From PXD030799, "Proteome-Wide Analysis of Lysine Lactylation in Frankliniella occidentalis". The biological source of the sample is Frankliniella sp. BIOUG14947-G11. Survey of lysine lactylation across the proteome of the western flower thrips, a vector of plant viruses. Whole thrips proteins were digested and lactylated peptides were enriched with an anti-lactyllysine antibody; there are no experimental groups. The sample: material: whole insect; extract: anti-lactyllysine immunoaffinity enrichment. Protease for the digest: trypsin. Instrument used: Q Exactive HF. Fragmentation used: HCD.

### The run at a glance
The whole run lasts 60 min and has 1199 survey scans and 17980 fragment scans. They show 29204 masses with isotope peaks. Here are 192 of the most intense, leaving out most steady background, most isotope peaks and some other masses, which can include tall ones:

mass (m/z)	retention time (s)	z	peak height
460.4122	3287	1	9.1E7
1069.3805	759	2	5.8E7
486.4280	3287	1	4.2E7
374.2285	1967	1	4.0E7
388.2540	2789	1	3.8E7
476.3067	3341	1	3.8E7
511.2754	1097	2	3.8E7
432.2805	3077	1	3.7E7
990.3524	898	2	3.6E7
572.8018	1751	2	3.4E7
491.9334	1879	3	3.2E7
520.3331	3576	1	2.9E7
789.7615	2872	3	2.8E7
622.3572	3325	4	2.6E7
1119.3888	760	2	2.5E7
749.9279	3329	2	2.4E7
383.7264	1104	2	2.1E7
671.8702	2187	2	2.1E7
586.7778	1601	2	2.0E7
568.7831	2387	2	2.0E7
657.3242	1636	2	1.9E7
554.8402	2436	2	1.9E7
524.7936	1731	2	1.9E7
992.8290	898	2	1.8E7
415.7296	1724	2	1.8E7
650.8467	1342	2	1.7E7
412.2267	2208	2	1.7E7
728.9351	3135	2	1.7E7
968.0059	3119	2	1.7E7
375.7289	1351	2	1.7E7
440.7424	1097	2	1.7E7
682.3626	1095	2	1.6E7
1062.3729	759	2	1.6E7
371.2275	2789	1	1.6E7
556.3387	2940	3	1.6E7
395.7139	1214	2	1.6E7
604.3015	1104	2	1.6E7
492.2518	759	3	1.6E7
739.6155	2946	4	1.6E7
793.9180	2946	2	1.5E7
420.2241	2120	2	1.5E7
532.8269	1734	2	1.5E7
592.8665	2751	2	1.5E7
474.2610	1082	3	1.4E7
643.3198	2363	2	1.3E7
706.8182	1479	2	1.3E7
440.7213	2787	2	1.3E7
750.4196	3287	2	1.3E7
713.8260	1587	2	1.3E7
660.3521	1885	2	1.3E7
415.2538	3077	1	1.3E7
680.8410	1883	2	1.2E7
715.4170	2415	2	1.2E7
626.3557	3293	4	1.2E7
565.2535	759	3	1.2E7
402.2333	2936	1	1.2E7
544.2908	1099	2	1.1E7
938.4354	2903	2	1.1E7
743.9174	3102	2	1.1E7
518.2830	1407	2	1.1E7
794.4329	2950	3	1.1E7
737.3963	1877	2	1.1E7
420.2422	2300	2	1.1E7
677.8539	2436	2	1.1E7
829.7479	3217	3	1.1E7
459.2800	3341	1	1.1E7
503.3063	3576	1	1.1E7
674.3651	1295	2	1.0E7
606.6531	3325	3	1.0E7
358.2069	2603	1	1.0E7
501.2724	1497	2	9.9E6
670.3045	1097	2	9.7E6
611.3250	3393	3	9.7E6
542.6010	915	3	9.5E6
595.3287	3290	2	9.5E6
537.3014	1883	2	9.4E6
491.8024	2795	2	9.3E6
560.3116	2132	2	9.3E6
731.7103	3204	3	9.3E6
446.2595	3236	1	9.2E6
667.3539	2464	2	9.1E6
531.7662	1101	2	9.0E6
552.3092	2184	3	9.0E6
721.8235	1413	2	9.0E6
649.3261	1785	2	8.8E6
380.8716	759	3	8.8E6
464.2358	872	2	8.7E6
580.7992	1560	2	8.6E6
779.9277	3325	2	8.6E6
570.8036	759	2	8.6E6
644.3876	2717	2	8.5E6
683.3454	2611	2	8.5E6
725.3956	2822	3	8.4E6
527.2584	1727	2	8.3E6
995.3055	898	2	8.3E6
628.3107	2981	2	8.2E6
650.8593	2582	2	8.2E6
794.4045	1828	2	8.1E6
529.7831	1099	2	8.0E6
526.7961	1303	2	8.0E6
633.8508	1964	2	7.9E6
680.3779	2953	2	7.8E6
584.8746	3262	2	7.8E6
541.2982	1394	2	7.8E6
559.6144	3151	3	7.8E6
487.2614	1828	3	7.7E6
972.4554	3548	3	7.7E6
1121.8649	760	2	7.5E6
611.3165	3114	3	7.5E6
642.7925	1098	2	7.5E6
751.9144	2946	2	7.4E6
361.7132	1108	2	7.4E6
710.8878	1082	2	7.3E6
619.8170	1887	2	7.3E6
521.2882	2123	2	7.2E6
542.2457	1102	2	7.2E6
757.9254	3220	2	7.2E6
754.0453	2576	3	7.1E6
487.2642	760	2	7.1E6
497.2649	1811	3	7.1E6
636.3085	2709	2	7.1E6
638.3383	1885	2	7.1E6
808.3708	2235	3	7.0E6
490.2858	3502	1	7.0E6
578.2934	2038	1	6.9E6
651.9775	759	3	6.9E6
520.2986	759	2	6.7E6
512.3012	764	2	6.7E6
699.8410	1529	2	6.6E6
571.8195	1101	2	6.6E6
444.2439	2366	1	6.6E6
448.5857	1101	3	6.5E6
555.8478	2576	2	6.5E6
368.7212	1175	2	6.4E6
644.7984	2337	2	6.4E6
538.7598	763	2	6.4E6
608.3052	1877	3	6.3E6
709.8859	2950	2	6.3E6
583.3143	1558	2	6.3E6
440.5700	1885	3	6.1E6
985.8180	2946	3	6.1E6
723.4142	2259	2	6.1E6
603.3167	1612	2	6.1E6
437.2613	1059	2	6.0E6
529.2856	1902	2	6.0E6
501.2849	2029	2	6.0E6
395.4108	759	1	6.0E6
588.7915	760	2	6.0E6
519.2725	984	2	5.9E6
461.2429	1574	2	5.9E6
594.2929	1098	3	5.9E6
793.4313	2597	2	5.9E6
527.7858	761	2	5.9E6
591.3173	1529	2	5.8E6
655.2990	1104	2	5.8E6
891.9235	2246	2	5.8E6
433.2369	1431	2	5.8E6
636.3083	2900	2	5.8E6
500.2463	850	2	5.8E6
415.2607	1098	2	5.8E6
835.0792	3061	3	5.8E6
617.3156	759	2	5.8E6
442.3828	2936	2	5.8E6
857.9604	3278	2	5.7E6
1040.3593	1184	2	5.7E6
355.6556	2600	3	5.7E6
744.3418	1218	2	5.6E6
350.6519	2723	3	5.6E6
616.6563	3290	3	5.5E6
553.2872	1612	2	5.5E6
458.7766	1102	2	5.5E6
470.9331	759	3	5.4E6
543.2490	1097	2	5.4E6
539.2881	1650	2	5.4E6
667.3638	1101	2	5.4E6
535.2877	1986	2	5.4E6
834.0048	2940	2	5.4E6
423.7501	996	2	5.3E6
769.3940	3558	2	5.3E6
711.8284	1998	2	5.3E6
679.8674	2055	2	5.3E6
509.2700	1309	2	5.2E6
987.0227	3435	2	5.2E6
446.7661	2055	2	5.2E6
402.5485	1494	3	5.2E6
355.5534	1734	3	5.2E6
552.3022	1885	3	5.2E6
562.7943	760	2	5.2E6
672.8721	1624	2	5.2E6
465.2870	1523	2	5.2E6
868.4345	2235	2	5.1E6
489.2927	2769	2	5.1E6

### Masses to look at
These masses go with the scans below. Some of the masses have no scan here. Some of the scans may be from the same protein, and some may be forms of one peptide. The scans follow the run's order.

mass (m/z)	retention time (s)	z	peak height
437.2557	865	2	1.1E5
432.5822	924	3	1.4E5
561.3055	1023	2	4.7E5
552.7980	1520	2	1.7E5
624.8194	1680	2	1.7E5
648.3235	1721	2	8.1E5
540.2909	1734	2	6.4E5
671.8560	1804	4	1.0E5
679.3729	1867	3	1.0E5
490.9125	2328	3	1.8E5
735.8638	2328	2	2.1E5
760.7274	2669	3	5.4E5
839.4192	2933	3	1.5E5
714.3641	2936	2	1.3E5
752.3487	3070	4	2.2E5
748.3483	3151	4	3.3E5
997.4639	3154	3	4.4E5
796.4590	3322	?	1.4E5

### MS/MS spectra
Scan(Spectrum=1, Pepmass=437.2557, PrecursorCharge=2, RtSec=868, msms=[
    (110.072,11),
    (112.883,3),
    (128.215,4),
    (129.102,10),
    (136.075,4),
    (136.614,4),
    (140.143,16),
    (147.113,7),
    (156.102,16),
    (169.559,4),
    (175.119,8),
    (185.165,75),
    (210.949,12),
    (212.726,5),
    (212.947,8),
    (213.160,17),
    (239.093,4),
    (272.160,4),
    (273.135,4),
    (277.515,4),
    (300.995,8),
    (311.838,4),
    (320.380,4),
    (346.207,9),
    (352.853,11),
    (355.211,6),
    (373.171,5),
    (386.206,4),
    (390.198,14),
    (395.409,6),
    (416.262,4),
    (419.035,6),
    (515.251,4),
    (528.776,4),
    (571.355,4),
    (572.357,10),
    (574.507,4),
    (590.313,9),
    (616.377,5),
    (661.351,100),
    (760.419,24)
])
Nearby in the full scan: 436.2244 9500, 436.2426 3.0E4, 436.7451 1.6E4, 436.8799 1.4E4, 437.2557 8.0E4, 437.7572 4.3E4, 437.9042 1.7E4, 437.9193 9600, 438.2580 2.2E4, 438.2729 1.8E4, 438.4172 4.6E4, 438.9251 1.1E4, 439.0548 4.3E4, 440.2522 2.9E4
First choice: LVAK[+72.0211]NEK (prob. 75%); else another sequence or form (prob. 25%)
Annotated peaks:
129.102 y1-H2O
147.113 y1
185.165 a2
213.160 b2
272.160 internal AK[+72.0211]
373.171 y3-NH3
386.206 internal AK[+72.0211]N
390.198 y3
590.313 y4
661.351 y5
760.419 y6

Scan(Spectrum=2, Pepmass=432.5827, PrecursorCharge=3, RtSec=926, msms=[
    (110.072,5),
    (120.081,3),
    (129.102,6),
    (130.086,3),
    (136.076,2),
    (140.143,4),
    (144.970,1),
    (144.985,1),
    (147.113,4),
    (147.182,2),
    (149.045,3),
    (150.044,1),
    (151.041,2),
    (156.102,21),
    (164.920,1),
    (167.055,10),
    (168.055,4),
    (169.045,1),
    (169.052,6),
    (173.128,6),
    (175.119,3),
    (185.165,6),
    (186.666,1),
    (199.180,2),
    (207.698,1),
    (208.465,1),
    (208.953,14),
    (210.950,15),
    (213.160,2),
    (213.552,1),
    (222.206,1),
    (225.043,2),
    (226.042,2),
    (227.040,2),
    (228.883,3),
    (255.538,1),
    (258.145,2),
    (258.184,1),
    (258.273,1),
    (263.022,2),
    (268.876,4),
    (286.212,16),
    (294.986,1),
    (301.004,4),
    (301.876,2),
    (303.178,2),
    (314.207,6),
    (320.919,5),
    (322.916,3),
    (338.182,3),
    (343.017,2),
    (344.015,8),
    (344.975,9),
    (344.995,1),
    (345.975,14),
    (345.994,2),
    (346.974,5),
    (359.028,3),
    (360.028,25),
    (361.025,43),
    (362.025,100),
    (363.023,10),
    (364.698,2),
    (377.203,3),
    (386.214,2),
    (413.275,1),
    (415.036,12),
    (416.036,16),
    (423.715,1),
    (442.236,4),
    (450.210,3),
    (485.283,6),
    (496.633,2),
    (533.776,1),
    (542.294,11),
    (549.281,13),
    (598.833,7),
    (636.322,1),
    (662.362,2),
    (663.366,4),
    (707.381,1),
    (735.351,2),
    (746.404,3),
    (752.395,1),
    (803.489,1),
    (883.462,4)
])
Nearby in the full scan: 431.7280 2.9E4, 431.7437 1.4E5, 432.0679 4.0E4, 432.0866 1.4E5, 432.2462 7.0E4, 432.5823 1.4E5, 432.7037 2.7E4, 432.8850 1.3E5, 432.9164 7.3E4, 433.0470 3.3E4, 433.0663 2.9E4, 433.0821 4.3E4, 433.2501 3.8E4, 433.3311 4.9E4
First choice: VLK[+72.0211]HQQLTEK (prob. 40%); else another sequence or form (prob. 60%)
Annotated peaks:
110.072 imm H
129.102 y1-H2O
130.086 y1-NH3
147.113 y1
185.165 a2
213.160 b2
258.145 y2-H2O
364.698 y6-H2O++
377.203 y3
413.275 b3
442.236 y7++
533.776 y8-NH3++
542.294 y8++
598.833 y9++
746.404 y6
883.462 y7

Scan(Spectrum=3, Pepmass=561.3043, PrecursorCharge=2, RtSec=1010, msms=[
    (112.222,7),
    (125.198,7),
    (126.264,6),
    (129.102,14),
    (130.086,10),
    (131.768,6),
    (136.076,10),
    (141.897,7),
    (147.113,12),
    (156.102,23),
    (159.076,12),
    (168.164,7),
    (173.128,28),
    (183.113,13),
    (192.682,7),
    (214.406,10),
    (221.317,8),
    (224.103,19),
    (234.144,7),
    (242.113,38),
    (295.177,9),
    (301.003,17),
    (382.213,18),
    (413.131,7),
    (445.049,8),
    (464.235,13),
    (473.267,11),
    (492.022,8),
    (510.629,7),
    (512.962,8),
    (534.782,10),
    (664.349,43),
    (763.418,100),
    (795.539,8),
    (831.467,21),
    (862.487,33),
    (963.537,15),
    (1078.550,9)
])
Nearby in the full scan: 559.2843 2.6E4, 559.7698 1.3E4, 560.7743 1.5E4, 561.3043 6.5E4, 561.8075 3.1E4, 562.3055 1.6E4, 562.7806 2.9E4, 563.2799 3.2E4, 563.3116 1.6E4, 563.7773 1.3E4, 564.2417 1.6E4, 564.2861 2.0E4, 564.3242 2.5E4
First choice: GTTVVK[+72.0211]ETSK (prob. 75%); else another sequence or form (prob. 25%)
Annotated peaks:
129.102 y1-H2O
130.086 y1-NH3
147.113 y1
159.076 b2
234.144 y2
242.113 b3-H2O
382.213 y6++
464.235 y4
473.267 y8-H2O++
664.349 y5
763.418 y6
862.487 y7
963.537 y8

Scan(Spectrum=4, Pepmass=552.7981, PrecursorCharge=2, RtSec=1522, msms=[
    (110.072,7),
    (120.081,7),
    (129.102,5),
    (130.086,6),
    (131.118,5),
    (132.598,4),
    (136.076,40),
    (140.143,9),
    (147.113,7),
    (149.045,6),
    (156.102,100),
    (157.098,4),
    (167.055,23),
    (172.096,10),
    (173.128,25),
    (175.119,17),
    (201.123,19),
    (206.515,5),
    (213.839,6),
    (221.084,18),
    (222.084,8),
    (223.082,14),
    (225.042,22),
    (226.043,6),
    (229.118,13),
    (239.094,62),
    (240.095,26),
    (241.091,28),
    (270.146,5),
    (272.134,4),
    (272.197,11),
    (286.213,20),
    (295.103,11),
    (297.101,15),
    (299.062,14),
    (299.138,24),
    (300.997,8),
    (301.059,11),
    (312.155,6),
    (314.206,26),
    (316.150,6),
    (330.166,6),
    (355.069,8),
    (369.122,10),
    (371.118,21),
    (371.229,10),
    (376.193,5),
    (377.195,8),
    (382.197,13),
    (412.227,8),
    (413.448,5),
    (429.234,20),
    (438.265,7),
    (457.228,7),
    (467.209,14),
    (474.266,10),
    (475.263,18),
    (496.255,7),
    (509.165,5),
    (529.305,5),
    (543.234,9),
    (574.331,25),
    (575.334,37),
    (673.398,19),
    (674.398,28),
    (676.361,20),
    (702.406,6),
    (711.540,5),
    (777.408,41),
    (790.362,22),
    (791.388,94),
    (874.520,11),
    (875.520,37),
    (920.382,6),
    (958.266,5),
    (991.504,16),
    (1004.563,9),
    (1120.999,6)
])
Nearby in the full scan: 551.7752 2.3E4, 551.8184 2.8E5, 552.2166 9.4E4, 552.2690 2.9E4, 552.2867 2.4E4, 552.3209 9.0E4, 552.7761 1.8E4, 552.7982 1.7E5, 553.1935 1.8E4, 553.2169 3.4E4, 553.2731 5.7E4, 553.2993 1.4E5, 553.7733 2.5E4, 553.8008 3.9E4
First choice: LK[+72.0211]DTTGIER (prob. 75%); else another sequence or form (prob. 25%)
Annotated peaks:
175.119 y1
286.213 a2
314.206 b2
429.234 b3
457.228 b8-NH3++
474.266 y4
496.255 y8++
676.361 y6
791.388 y7
991.504 y8

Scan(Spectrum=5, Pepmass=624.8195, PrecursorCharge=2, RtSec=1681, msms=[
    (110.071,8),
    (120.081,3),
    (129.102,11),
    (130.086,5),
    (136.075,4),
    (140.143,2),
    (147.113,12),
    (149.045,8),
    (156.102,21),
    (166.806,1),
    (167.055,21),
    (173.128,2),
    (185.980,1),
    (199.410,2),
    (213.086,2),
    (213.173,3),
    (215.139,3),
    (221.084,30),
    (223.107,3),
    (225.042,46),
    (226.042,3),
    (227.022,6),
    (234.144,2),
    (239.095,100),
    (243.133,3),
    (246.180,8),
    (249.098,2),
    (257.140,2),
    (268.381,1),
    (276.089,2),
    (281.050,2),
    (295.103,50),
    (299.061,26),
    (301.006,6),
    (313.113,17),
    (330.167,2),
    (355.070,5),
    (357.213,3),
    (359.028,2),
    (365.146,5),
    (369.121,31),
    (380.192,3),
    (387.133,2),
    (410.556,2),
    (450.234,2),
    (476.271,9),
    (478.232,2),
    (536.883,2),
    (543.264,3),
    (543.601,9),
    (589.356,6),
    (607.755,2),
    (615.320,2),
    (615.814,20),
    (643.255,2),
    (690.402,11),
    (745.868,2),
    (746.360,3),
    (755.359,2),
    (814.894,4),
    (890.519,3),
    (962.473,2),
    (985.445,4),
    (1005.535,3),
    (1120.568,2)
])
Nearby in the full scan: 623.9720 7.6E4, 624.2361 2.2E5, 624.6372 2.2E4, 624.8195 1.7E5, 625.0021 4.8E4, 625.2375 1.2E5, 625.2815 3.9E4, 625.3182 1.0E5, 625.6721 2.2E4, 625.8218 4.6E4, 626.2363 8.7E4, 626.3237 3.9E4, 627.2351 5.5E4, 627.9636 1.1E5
First choice: QDDK[+72.0211]TITEVK (prob. 90%)
Annotated peaks:
129.102 y1-H2O
130.086 y1-NH3
147.113 y1
246.180 y2
357.213 y3-H2O
476.271 y4
589.356 y5
615.814 precursor-H2O++
643.255 b5-NH3
690.402 y6
755.359 b6-H2O
890.519 y7
985.445 b8-H2O
1005.535 y8
1120.568 y9

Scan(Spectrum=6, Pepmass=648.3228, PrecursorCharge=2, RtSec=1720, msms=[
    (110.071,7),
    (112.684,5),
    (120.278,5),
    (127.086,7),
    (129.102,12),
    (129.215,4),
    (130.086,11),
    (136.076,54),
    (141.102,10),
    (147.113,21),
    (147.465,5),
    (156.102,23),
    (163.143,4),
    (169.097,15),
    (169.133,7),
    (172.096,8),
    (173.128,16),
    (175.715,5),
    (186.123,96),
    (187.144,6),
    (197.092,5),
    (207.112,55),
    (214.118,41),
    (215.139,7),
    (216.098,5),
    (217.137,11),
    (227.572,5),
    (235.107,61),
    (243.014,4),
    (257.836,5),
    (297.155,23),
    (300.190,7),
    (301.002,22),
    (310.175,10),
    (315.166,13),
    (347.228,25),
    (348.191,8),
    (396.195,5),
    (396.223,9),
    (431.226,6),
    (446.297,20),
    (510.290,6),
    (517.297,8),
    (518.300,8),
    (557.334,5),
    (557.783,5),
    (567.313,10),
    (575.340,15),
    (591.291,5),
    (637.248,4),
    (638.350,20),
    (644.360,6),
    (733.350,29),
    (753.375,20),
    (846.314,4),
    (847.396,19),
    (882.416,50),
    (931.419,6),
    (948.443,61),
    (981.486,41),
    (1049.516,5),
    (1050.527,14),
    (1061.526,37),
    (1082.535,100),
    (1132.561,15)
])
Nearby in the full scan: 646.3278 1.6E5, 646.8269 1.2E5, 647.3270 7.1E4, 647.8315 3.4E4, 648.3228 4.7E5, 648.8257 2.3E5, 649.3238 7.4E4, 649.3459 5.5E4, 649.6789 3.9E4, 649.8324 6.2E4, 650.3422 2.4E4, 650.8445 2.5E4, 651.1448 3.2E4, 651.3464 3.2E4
First choice: NVTVEDAGK[+72.0211]YK (prob. 90%)
Annotated peaks:
129.102 y1-H2O
130.086 y1-NH3
136.076 imm Y
147.113 y1
186.123 a2
197.092 b2-NH3
214.118 b2
297.155 b3-H2O
300.190 internal VTV
310.175 y2
315.166 b3
396.223 b4-H2O
510.290 y3
567.313 y4
638.350 y5
753.375 y6
882.416 y7
981.486 y8
1082.535 y9

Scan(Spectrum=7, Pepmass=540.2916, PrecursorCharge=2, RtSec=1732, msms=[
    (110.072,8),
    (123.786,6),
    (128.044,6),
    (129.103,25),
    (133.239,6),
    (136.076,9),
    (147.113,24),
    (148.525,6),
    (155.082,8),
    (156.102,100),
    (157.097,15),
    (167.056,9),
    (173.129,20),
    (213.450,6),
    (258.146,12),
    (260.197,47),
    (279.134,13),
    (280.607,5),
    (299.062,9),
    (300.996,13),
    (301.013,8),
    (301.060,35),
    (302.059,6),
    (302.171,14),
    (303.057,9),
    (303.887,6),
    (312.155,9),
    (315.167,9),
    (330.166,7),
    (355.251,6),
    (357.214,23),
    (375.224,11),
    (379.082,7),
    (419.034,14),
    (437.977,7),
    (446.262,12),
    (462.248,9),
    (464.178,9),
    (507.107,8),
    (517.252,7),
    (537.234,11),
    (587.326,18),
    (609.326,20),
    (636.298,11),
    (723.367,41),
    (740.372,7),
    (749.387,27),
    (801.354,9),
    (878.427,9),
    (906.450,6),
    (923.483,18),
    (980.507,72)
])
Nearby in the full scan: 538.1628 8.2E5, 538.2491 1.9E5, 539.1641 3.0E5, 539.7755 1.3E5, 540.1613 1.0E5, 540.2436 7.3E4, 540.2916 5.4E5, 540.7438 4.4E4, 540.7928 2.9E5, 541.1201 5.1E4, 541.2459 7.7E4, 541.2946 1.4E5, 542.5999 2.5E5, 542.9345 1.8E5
First choice: VGK[+72.0211]NYADLK (prob. 90%)
Annotated peaks:
129.103 a2
136.076 imm Y
147.113 y1
157.097 b2
258.146 internal GK[+72.0211]
260.197 y2
315.167 internal K[+72.0211]N
357.214 b3
375.224 y3
446.262 y4
462.248 y7++
464.178 internal NYAD
609.326 y5
723.367 y6
906.450 y7-NH3
923.483 y7
980.507 y8

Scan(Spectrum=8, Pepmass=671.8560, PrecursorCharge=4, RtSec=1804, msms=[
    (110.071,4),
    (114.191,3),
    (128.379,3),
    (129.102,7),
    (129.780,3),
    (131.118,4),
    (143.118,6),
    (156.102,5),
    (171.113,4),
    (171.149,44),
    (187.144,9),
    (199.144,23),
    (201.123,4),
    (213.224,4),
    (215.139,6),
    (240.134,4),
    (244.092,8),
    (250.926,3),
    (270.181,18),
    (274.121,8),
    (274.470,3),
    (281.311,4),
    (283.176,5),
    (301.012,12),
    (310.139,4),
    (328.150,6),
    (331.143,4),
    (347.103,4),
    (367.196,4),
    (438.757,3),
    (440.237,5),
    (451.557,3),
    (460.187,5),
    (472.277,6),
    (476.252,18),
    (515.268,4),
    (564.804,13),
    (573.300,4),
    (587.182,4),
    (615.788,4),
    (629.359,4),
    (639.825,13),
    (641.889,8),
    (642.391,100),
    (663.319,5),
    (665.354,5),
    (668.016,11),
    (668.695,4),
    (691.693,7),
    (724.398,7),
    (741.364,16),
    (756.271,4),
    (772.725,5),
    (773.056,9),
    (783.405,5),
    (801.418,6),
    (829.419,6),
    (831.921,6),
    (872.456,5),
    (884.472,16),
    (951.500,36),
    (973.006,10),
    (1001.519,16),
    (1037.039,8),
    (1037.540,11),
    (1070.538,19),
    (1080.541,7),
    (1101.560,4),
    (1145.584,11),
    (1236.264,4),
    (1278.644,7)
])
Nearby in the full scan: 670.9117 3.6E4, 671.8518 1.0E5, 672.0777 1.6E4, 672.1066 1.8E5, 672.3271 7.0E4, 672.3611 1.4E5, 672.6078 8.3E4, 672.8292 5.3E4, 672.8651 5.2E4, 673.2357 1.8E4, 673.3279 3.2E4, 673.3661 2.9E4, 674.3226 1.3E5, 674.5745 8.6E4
First choice: VVAVNEAGPGKPSK[+72.0211]PTEPITAEHQR (prob. 85%); else another sequence or form (prob. 15%)
Annotated peaks:
110.071 imm H
143.118 internal VA-CO
171.113 internal VA
171.149 a2
187.144 internal IT-CO
199.144 b2
215.139 internal IT
244.092 internal NE
270.181 b3
283.176 internal PGK
310.139 internal PTE-H2O
328.150 internal PTE
440.237 y3
476.252 y8++
639.825 y11++
665.354 b7-H2O
668.016 y18+++
691.693 y19+++
741.364 y6
772.725 y21+++
773.056 y21+++ iso1
783.405 y13++
829.419 y23+++
831.921 y14++
951.500 y8
973.006 y17++
1001.519 y18++
1037.039 y19++
1037.540 y19++ iso1
1080.541 y9
1101.560 y20++
1278.644 y11

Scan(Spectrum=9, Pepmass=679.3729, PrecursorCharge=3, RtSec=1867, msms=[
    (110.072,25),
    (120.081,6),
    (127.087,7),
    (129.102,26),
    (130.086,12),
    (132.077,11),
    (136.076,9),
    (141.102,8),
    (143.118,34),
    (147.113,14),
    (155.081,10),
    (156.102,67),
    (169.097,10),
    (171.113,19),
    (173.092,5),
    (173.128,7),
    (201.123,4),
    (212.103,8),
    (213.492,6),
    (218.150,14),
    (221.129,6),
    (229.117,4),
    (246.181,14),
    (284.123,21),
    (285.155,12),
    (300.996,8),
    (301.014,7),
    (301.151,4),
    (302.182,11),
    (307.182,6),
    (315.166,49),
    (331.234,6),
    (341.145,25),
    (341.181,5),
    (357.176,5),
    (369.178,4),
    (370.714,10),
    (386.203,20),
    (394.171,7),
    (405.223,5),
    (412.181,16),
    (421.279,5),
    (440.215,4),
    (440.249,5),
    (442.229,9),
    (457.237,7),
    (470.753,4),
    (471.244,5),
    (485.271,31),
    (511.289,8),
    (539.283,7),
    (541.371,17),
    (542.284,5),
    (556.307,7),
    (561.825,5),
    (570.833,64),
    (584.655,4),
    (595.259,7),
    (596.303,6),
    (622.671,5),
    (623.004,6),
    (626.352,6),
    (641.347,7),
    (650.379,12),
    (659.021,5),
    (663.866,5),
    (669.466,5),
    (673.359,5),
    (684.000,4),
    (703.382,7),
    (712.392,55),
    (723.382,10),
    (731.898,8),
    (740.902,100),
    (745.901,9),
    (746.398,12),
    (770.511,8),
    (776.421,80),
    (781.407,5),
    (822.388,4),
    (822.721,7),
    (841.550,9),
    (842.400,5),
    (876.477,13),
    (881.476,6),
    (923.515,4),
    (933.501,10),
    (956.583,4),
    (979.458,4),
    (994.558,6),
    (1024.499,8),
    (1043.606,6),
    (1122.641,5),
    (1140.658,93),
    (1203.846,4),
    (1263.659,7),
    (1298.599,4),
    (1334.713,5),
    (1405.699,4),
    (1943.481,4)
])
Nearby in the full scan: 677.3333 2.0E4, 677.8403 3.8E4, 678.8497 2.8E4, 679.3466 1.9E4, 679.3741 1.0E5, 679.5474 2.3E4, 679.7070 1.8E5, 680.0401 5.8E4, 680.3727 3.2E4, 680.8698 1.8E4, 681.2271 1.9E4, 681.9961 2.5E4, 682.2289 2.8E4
First choice: AVNK[+72.0211]AGPGEPSDATKPIIAK (prob. 90%)
Annotated peaks:
127.087 internal GP-CO
129.102 y1-H2O
130.086 y1-NH3
143.118 a2
147.113 y1
155.081 internal GP
171.113 b2
173.092 internal AT
201.123 y2-NH3
212.103 internal GPG
218.150 y2
284.123 internal PGE
285.155 b3
315.166 internal NK[+72.0211]
331.234 y3
341.145 internal GPGE
386.203 internal NK[+72.0211]A
421.279 y8++
440.215 b9-NH3++
485.271 b4
539.283 b5-NH3
541.371 y5
556.307 b5
561.825 y11-H2O++
570.833 y11++
584.655 y17+++
596.303 b6-NH3
622.671 y18+++
623.004 y18+++ iso1
626.352 y12-H2O++
663.866 y13++
669.466 y6
703.382 y14-H2O++
712.392 y14++
731.898 y15-H2O++
740.902 y15++
770.511 y7
776.421 y16++
841.550 y8
876.477 y17++
933.501 y18++
956.583 y9
1043.606 y10
1122.641 y11-H2O
1140.658 y11

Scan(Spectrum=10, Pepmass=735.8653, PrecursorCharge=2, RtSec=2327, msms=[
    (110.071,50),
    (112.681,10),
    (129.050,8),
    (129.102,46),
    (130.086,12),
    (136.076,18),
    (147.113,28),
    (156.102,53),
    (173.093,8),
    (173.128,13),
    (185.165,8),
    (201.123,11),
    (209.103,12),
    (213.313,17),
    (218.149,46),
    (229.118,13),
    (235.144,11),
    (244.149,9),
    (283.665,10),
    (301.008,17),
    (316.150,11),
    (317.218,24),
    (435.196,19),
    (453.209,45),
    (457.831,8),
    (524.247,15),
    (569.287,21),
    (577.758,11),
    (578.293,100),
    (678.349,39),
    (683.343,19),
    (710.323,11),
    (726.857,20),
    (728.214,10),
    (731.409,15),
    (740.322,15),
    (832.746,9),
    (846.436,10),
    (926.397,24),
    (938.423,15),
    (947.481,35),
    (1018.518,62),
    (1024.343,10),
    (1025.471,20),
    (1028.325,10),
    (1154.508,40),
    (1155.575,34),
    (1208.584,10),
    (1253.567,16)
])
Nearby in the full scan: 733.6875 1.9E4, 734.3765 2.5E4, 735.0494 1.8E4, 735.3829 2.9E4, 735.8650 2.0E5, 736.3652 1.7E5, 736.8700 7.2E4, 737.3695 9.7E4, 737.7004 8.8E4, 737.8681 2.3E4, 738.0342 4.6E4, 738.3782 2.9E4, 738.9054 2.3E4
First choice: DK[+72.0211]HATDWVEVAK (prob. 90%)
Annotated peaks:
110.071 imm H
129.102 y1-H2O
130.086 y1-NH3
147.113 y1
173.093 internal AT
201.123 y2-NH3
209.103 internal HA
218.149 y2
229.118 internal VE
316.150 b2
317.218 y3
435.196 b3-H2O
453.209 b3
524.247 b4
569.287 y10-H2O++
577.758 b9++
578.293 y10++
678.349 y11++
726.857 precursor-H2O++
731.409 y6
740.322 b6
846.436 y7
926.397 b7
947.481 y8
1018.518 y9
1025.471 b8
1154.508 b9
1155.575 y10
1253.567 b10

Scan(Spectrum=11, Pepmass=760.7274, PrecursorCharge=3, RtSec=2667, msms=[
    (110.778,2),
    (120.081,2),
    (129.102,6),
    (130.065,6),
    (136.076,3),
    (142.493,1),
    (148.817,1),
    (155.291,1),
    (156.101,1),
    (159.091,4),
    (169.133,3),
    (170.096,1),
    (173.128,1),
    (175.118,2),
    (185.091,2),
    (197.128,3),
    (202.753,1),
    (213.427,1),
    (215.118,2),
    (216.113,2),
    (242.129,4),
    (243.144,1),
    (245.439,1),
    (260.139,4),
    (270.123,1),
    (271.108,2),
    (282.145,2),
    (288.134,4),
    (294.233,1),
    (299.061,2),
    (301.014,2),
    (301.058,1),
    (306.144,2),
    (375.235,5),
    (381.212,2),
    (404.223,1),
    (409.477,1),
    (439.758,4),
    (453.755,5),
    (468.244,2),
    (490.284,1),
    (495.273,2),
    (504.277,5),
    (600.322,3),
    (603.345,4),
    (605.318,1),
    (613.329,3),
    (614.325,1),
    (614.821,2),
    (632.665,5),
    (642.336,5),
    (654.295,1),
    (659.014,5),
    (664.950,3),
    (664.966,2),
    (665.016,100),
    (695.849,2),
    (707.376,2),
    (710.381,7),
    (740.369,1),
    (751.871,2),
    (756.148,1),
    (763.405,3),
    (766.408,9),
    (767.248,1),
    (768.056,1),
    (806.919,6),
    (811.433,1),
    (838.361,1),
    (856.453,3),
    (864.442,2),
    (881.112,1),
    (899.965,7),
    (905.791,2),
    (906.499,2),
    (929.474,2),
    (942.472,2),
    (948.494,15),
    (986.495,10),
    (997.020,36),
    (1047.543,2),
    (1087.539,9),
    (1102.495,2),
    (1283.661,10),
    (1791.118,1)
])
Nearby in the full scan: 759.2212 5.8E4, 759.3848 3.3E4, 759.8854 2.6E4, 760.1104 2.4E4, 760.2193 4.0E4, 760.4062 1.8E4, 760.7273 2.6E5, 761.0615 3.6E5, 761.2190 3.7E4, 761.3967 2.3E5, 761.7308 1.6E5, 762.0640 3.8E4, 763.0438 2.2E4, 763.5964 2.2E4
First choice: WTPPSVSGGKPVTGYYVEK[+72.0211]R (prob. 90%)
Annotated peaks:
136.076 imm Y
159.091 imm W
175.118 y1
243.144 internal GGK
260.139 a2
270.123 b2-H2O
282.145 internal PPS
288.134 b2
375.235 y2
381.212 internal PPSV
468.244 internal PPSVS
504.277 y3
603.345 y4
632.665 y17+++
642.336 y10++
665.016 y18+++
763.405 y13++
766.408 y5
806.919 y14++
856.453 y15++
899.965 y16++
929.474 y6
948.494 y17++
986.495 y7
997.020 y18++
1047.543 y19++
1087.539 y8
1283.661 y10

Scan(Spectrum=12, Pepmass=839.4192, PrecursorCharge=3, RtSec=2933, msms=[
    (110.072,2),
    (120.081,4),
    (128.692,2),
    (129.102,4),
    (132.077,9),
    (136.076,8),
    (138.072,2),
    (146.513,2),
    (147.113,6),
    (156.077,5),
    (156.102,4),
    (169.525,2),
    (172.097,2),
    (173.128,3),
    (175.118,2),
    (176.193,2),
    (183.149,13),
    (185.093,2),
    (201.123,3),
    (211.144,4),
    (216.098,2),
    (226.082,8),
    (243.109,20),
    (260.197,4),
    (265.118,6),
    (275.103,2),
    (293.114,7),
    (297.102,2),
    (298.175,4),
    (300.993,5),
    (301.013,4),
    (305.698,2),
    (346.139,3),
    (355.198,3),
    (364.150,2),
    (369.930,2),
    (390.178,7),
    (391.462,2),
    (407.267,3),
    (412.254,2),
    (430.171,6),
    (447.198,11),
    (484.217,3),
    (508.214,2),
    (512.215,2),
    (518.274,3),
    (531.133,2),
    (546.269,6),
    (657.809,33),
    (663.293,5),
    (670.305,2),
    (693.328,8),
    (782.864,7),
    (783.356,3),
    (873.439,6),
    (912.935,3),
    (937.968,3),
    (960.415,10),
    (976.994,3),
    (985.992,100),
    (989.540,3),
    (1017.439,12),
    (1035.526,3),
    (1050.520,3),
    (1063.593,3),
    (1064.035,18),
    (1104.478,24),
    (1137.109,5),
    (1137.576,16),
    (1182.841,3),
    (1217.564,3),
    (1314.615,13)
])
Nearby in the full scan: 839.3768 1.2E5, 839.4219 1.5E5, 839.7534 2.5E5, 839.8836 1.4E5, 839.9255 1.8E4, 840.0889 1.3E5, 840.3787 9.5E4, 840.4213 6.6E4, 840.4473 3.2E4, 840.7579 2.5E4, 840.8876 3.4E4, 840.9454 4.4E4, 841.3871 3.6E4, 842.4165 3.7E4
First choice: NQFGVPGAPGRPEAVDSDK[+72.0211]DFIK (prob. 35%); else another sequence or form (prob. 65%)
Annotated peaks:
120.081 imm F
129.102 y1-H2O
147.113 y1
226.082 b2-NH3
243.109 b2
260.197 y2
390.178 b3
407.267 y3
430.171 b4-NH3
447.198 b4
518.274 a5
546.269 b5
873.439 y15++
976.994 y18-H2O++
985.992 y18++
1035.526 y19++
1064.035 y20++
1137.576 y21++

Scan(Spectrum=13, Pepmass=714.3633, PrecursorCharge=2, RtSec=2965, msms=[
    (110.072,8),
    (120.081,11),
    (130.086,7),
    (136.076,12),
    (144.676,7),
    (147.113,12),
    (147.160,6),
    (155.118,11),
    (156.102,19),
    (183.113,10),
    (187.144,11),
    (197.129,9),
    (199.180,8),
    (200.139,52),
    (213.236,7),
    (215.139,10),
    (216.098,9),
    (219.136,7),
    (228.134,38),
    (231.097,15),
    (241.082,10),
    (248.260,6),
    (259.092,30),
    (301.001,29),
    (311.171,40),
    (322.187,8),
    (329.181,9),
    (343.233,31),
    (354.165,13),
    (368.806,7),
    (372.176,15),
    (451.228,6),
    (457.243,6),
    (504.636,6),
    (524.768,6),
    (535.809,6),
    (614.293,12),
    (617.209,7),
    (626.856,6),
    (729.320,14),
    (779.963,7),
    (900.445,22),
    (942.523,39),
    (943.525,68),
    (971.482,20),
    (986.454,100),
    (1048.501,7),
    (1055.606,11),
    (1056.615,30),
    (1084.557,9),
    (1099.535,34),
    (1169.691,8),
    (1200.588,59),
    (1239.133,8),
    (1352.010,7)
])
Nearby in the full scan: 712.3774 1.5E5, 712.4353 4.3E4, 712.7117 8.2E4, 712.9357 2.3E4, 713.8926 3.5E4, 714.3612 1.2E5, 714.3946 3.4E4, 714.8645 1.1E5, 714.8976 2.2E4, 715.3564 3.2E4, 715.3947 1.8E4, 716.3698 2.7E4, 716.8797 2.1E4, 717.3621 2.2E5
First choice: NLTIGK[+72.0211]DYEFR (prob. 90%)
Annotated peaks:
120.081 imm F
136.076 imm Y
187.144 internal LT-CO
197.129 internal LT-H2O
200.139 a2
215.139 internal LT
228.134 b2
311.171 b3-H2O
322.187 y2
329.181 b3
451.228 y3
614.293 y4
729.320 y5
986.454 y7
1099.535 y8
1200.588 y9

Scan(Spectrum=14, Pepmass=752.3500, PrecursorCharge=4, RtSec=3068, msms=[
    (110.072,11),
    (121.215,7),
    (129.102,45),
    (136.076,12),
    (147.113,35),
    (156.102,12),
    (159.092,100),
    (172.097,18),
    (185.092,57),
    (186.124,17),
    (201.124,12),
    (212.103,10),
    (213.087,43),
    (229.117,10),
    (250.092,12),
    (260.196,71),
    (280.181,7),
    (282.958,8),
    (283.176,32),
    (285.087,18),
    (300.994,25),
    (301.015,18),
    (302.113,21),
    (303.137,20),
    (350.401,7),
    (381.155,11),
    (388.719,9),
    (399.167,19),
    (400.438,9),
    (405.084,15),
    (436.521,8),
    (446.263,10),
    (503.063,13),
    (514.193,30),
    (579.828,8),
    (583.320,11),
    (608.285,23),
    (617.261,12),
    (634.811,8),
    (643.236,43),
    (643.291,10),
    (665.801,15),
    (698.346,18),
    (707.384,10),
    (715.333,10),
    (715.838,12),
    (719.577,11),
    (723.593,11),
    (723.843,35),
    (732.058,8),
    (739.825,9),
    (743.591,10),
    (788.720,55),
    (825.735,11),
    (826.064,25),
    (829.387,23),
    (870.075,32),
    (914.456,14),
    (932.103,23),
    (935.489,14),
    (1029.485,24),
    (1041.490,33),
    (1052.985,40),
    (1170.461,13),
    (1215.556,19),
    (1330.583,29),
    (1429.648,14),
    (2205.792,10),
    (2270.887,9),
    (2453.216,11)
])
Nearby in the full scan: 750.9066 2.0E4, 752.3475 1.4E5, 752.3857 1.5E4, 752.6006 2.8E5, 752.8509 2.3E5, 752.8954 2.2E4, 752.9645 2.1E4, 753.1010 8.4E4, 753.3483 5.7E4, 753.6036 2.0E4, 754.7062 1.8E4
First choice: DPWDEPGKPNN[+0.9840]VEVVDWDK[+86.0368]DHADLK at M+1 (prob. 20%); else DPWDEPGKPN[+0.9840]NVEVVDWDK[+86.0368]DHADLK at M+1 (prob. 20%); else another sequence or form (prob. 60%)
Annotated peaks (best match):
110.072 imm H
129.102 y1-H2O
147.113 y1
159.092 imm W
185.092 a2
213.087 b2
260.196 y2
283.176 internal PGK
381.155 b3-H2O
399.167 b3
446.263 y4
514.193 b4
583.320 y5
617.261 b11-H2O++
643.236 b5
698.346 y6

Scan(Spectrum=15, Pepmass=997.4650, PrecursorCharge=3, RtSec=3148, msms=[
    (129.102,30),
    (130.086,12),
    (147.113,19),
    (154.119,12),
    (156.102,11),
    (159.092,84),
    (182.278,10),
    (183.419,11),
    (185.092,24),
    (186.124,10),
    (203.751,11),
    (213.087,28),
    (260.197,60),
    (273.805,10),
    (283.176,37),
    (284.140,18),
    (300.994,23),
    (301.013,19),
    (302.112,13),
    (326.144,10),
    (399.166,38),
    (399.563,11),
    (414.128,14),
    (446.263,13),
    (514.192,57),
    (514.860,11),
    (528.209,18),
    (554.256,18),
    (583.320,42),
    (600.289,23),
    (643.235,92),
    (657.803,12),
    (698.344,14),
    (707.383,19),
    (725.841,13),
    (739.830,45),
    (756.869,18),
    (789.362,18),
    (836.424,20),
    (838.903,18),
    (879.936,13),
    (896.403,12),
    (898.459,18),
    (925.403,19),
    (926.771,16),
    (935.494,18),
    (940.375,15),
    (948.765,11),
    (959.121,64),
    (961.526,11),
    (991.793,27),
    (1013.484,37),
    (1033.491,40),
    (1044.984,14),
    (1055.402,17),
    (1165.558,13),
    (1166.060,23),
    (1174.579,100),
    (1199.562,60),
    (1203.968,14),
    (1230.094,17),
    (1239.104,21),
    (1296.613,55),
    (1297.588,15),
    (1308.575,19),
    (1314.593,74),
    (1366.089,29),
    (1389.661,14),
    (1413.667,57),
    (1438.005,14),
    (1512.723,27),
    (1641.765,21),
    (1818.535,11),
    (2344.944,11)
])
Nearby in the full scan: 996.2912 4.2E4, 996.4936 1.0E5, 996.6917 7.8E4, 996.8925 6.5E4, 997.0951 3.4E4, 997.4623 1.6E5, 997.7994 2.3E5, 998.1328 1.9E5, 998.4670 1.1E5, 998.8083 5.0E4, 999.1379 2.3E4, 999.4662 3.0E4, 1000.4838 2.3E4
First choice: DPWDEPGKPNNVEVVDWDK[+72.0211]DHADLK (prob. 90%)
Annotated peaks:
129.102 y1-H2O
130.086 y1-NH3
147.113 y1
159.092 imm W
185.092 a2
186.124 internal GK
213.087 b2
260.197 y2
283.176 internal PGK
284.140 internal PW
302.112 internal WD
326.144 internal PNN
399.166 b3
446.263 y4
514.192 b4
528.209 internal PWDE
554.256 internal PNNVE
583.320 y5
600.289 y9++
643.235 b5
657.803 y10++
698.344 y6
739.830 b13++
756.869 y12++
789.362 b14++
838.903 b15++
896.403 b16++
898.459 y7
925.403 b8
926.771 y23+++
959.121 y24+++
991.793 precursor-NH3+++
1013.484 y8
1033.491 y17++
1165.558 y20-H2O++
1166.060 y20-NH3++
1174.579 y20++
1199.562 y9
1230.094 y21-H2O++
1239.104 y21++
1296.613 y22++
1297.588 y10-NH3
1308.575 b22++
1314.593 y10
1366.089 b23++
1389.661 y23++
1413.667 y11
1512.723 y12
1641.765 y13

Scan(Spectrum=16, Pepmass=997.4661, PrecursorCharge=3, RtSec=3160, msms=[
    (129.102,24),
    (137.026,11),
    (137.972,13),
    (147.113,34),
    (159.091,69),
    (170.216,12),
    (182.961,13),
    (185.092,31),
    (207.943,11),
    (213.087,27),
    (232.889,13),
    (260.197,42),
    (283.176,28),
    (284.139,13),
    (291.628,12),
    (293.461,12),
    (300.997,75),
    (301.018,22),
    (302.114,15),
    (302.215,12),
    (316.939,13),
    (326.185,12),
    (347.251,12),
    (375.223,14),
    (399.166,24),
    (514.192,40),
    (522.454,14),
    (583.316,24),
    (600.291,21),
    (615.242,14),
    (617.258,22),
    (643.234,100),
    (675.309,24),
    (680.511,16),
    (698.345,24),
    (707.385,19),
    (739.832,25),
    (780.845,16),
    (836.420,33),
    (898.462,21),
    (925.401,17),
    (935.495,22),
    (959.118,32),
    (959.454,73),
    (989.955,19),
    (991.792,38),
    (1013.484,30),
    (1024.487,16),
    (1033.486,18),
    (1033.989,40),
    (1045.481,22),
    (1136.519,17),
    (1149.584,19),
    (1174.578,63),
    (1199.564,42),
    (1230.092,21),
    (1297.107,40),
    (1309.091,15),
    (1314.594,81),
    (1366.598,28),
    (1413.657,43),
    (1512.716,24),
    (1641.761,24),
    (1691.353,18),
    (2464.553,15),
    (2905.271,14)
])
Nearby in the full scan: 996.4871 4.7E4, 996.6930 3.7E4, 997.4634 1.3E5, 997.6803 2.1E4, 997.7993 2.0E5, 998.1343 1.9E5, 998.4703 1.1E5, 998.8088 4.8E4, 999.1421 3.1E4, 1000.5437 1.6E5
Same precursor as scan 15 and at about the same time. Recurring here: that scan's y9++, y10, y11, y12, y13, y17++, y20++ and y24+++.
First choice: DPWDEPGKPNNVEVVDWDK[+72.0211]DHADLK (prob. 90%)
Annotated peaks:
129.102 y1-H2O
147.113 y1
159.091 imm W
185.092 a2
213.087 b2
260.197 y2
283.176 internal PGK
284.139 internal PW
302.114 internal WD
375.223 y3
399.166 b3
514.192 b4
583.316 y5
600.291 y9++
615.242 a5
617.258 b11-NH3++
643.234 b5
675.309 b12++
698.345 y6
739.832 b13++
780.845 b14-NH3++
898.462 y7
925.401 b8
959.118 y24+++
959.454 y24+++ iso1
991.792 precursor-NH3+++
1013.484 y8
1024.487 y17-H2O++
1033.486 y17++
1033.989 y17++ iso1
1174.578 y20++
1199.564 y9
1230.092 y21-H2O++
1314.594 y10
1413.657 y11
1512.716 y12
1641.761 y13

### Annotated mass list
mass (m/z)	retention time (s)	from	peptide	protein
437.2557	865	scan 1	LVAK[+72.0211]NEK (uncertain)	Twitchin isoform X2 (A0A9C6X3R7), if the peptide is right
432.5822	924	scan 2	VLK[+72.0211]HQQLTEK (only a guess)	Twitchin isoform X2 (A0A9C6X3R7), if the peptide is right
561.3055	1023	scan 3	GTTVVK[+72.0211]ETSK (uncertain)	Twitchin isoform X2 (A0A9C6X3R7), if the peptide is right
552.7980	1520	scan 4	LK[+72.0211]DTTGIER (uncertain)	Twitchin isoform X2 (A0A9C6X3R7), if the peptide is right
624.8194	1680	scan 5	QDDK[+72.0211]TITEVK	Twitchin isoform X2 (A0A9C6X3R7)
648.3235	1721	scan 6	NVTVEDAGK[+72.0211]YK	Twitchin isoform X2 (A0A9C6X3R7)
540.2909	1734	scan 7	VGK[+72.0211]NYADLK	a variant or close relative of Twitchin isoform X2 (A0A9C6X3R7)
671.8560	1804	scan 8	VVAVNEAGPGKPSK[+72.0211]PTEPITAEHQR	a variant or close relative of Twitchin isoform X2 (A0A9C6X3R7)
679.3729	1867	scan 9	AVNK[+72.0211]AGPGEPSDATKPIIAK	Twitchin isoform X2 (A0A9C6X3R7)
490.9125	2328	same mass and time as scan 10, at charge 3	DK[+72.0211]HATDWVEVAK	Twitchin isoform X2 (A0A9C6X3R7)
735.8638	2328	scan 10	DK[+72.0211]HATDWVEVAK	Twitchin isoform X2 (A0A9C6X3R7)
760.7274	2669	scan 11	WTPPSVSGGKPVTGYYVEK[+72.0211]R	a variant or close relative of Twitchin isoform X2 (A0A9C6X3R7)
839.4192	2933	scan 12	NQFGVPGAPGRPEAVDSDK[+72.0211]DFIK (only a guess)	a variant or close relative of Twitchin isoform X2 (A0A9C6X3R7), if the peptide is right
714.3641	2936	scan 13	NLTIGK[+72.0211]DYEFR	a variant or close relative of Twitchin isoform X2 (A0A9C6X3R7)
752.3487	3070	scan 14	DPWDEPGKPNN[+0.9840]VEVVDWDK[+86.0368]DHADLK at M+1 (only a guess)	Twitchin isoform X2 (A0A9C6X3R7), if the peptide is right
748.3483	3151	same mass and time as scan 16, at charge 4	DPWDEPGKPNNVEVVDWDK[+72.0211]DHADLK	Twitchin isoform X2 (A0A9C6X3R7)
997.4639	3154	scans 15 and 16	DPWDEPGKPNNVEVVDWDK[+72.0211]DHADLK	Twitchin isoform X2 (A0A9C6X3R7)
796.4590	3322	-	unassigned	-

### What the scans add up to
- Scans 5, 6, 7, 8, 9, 10, 11, 13, 15 and 16: 9 peptides of Twitchin isoform X2 (LOC113201767, A0A9C6X3R7, Frankliniella occidentalis) or of its close relatives. Scans 1, 2, 3, 4, 12 and 14 may belong here too.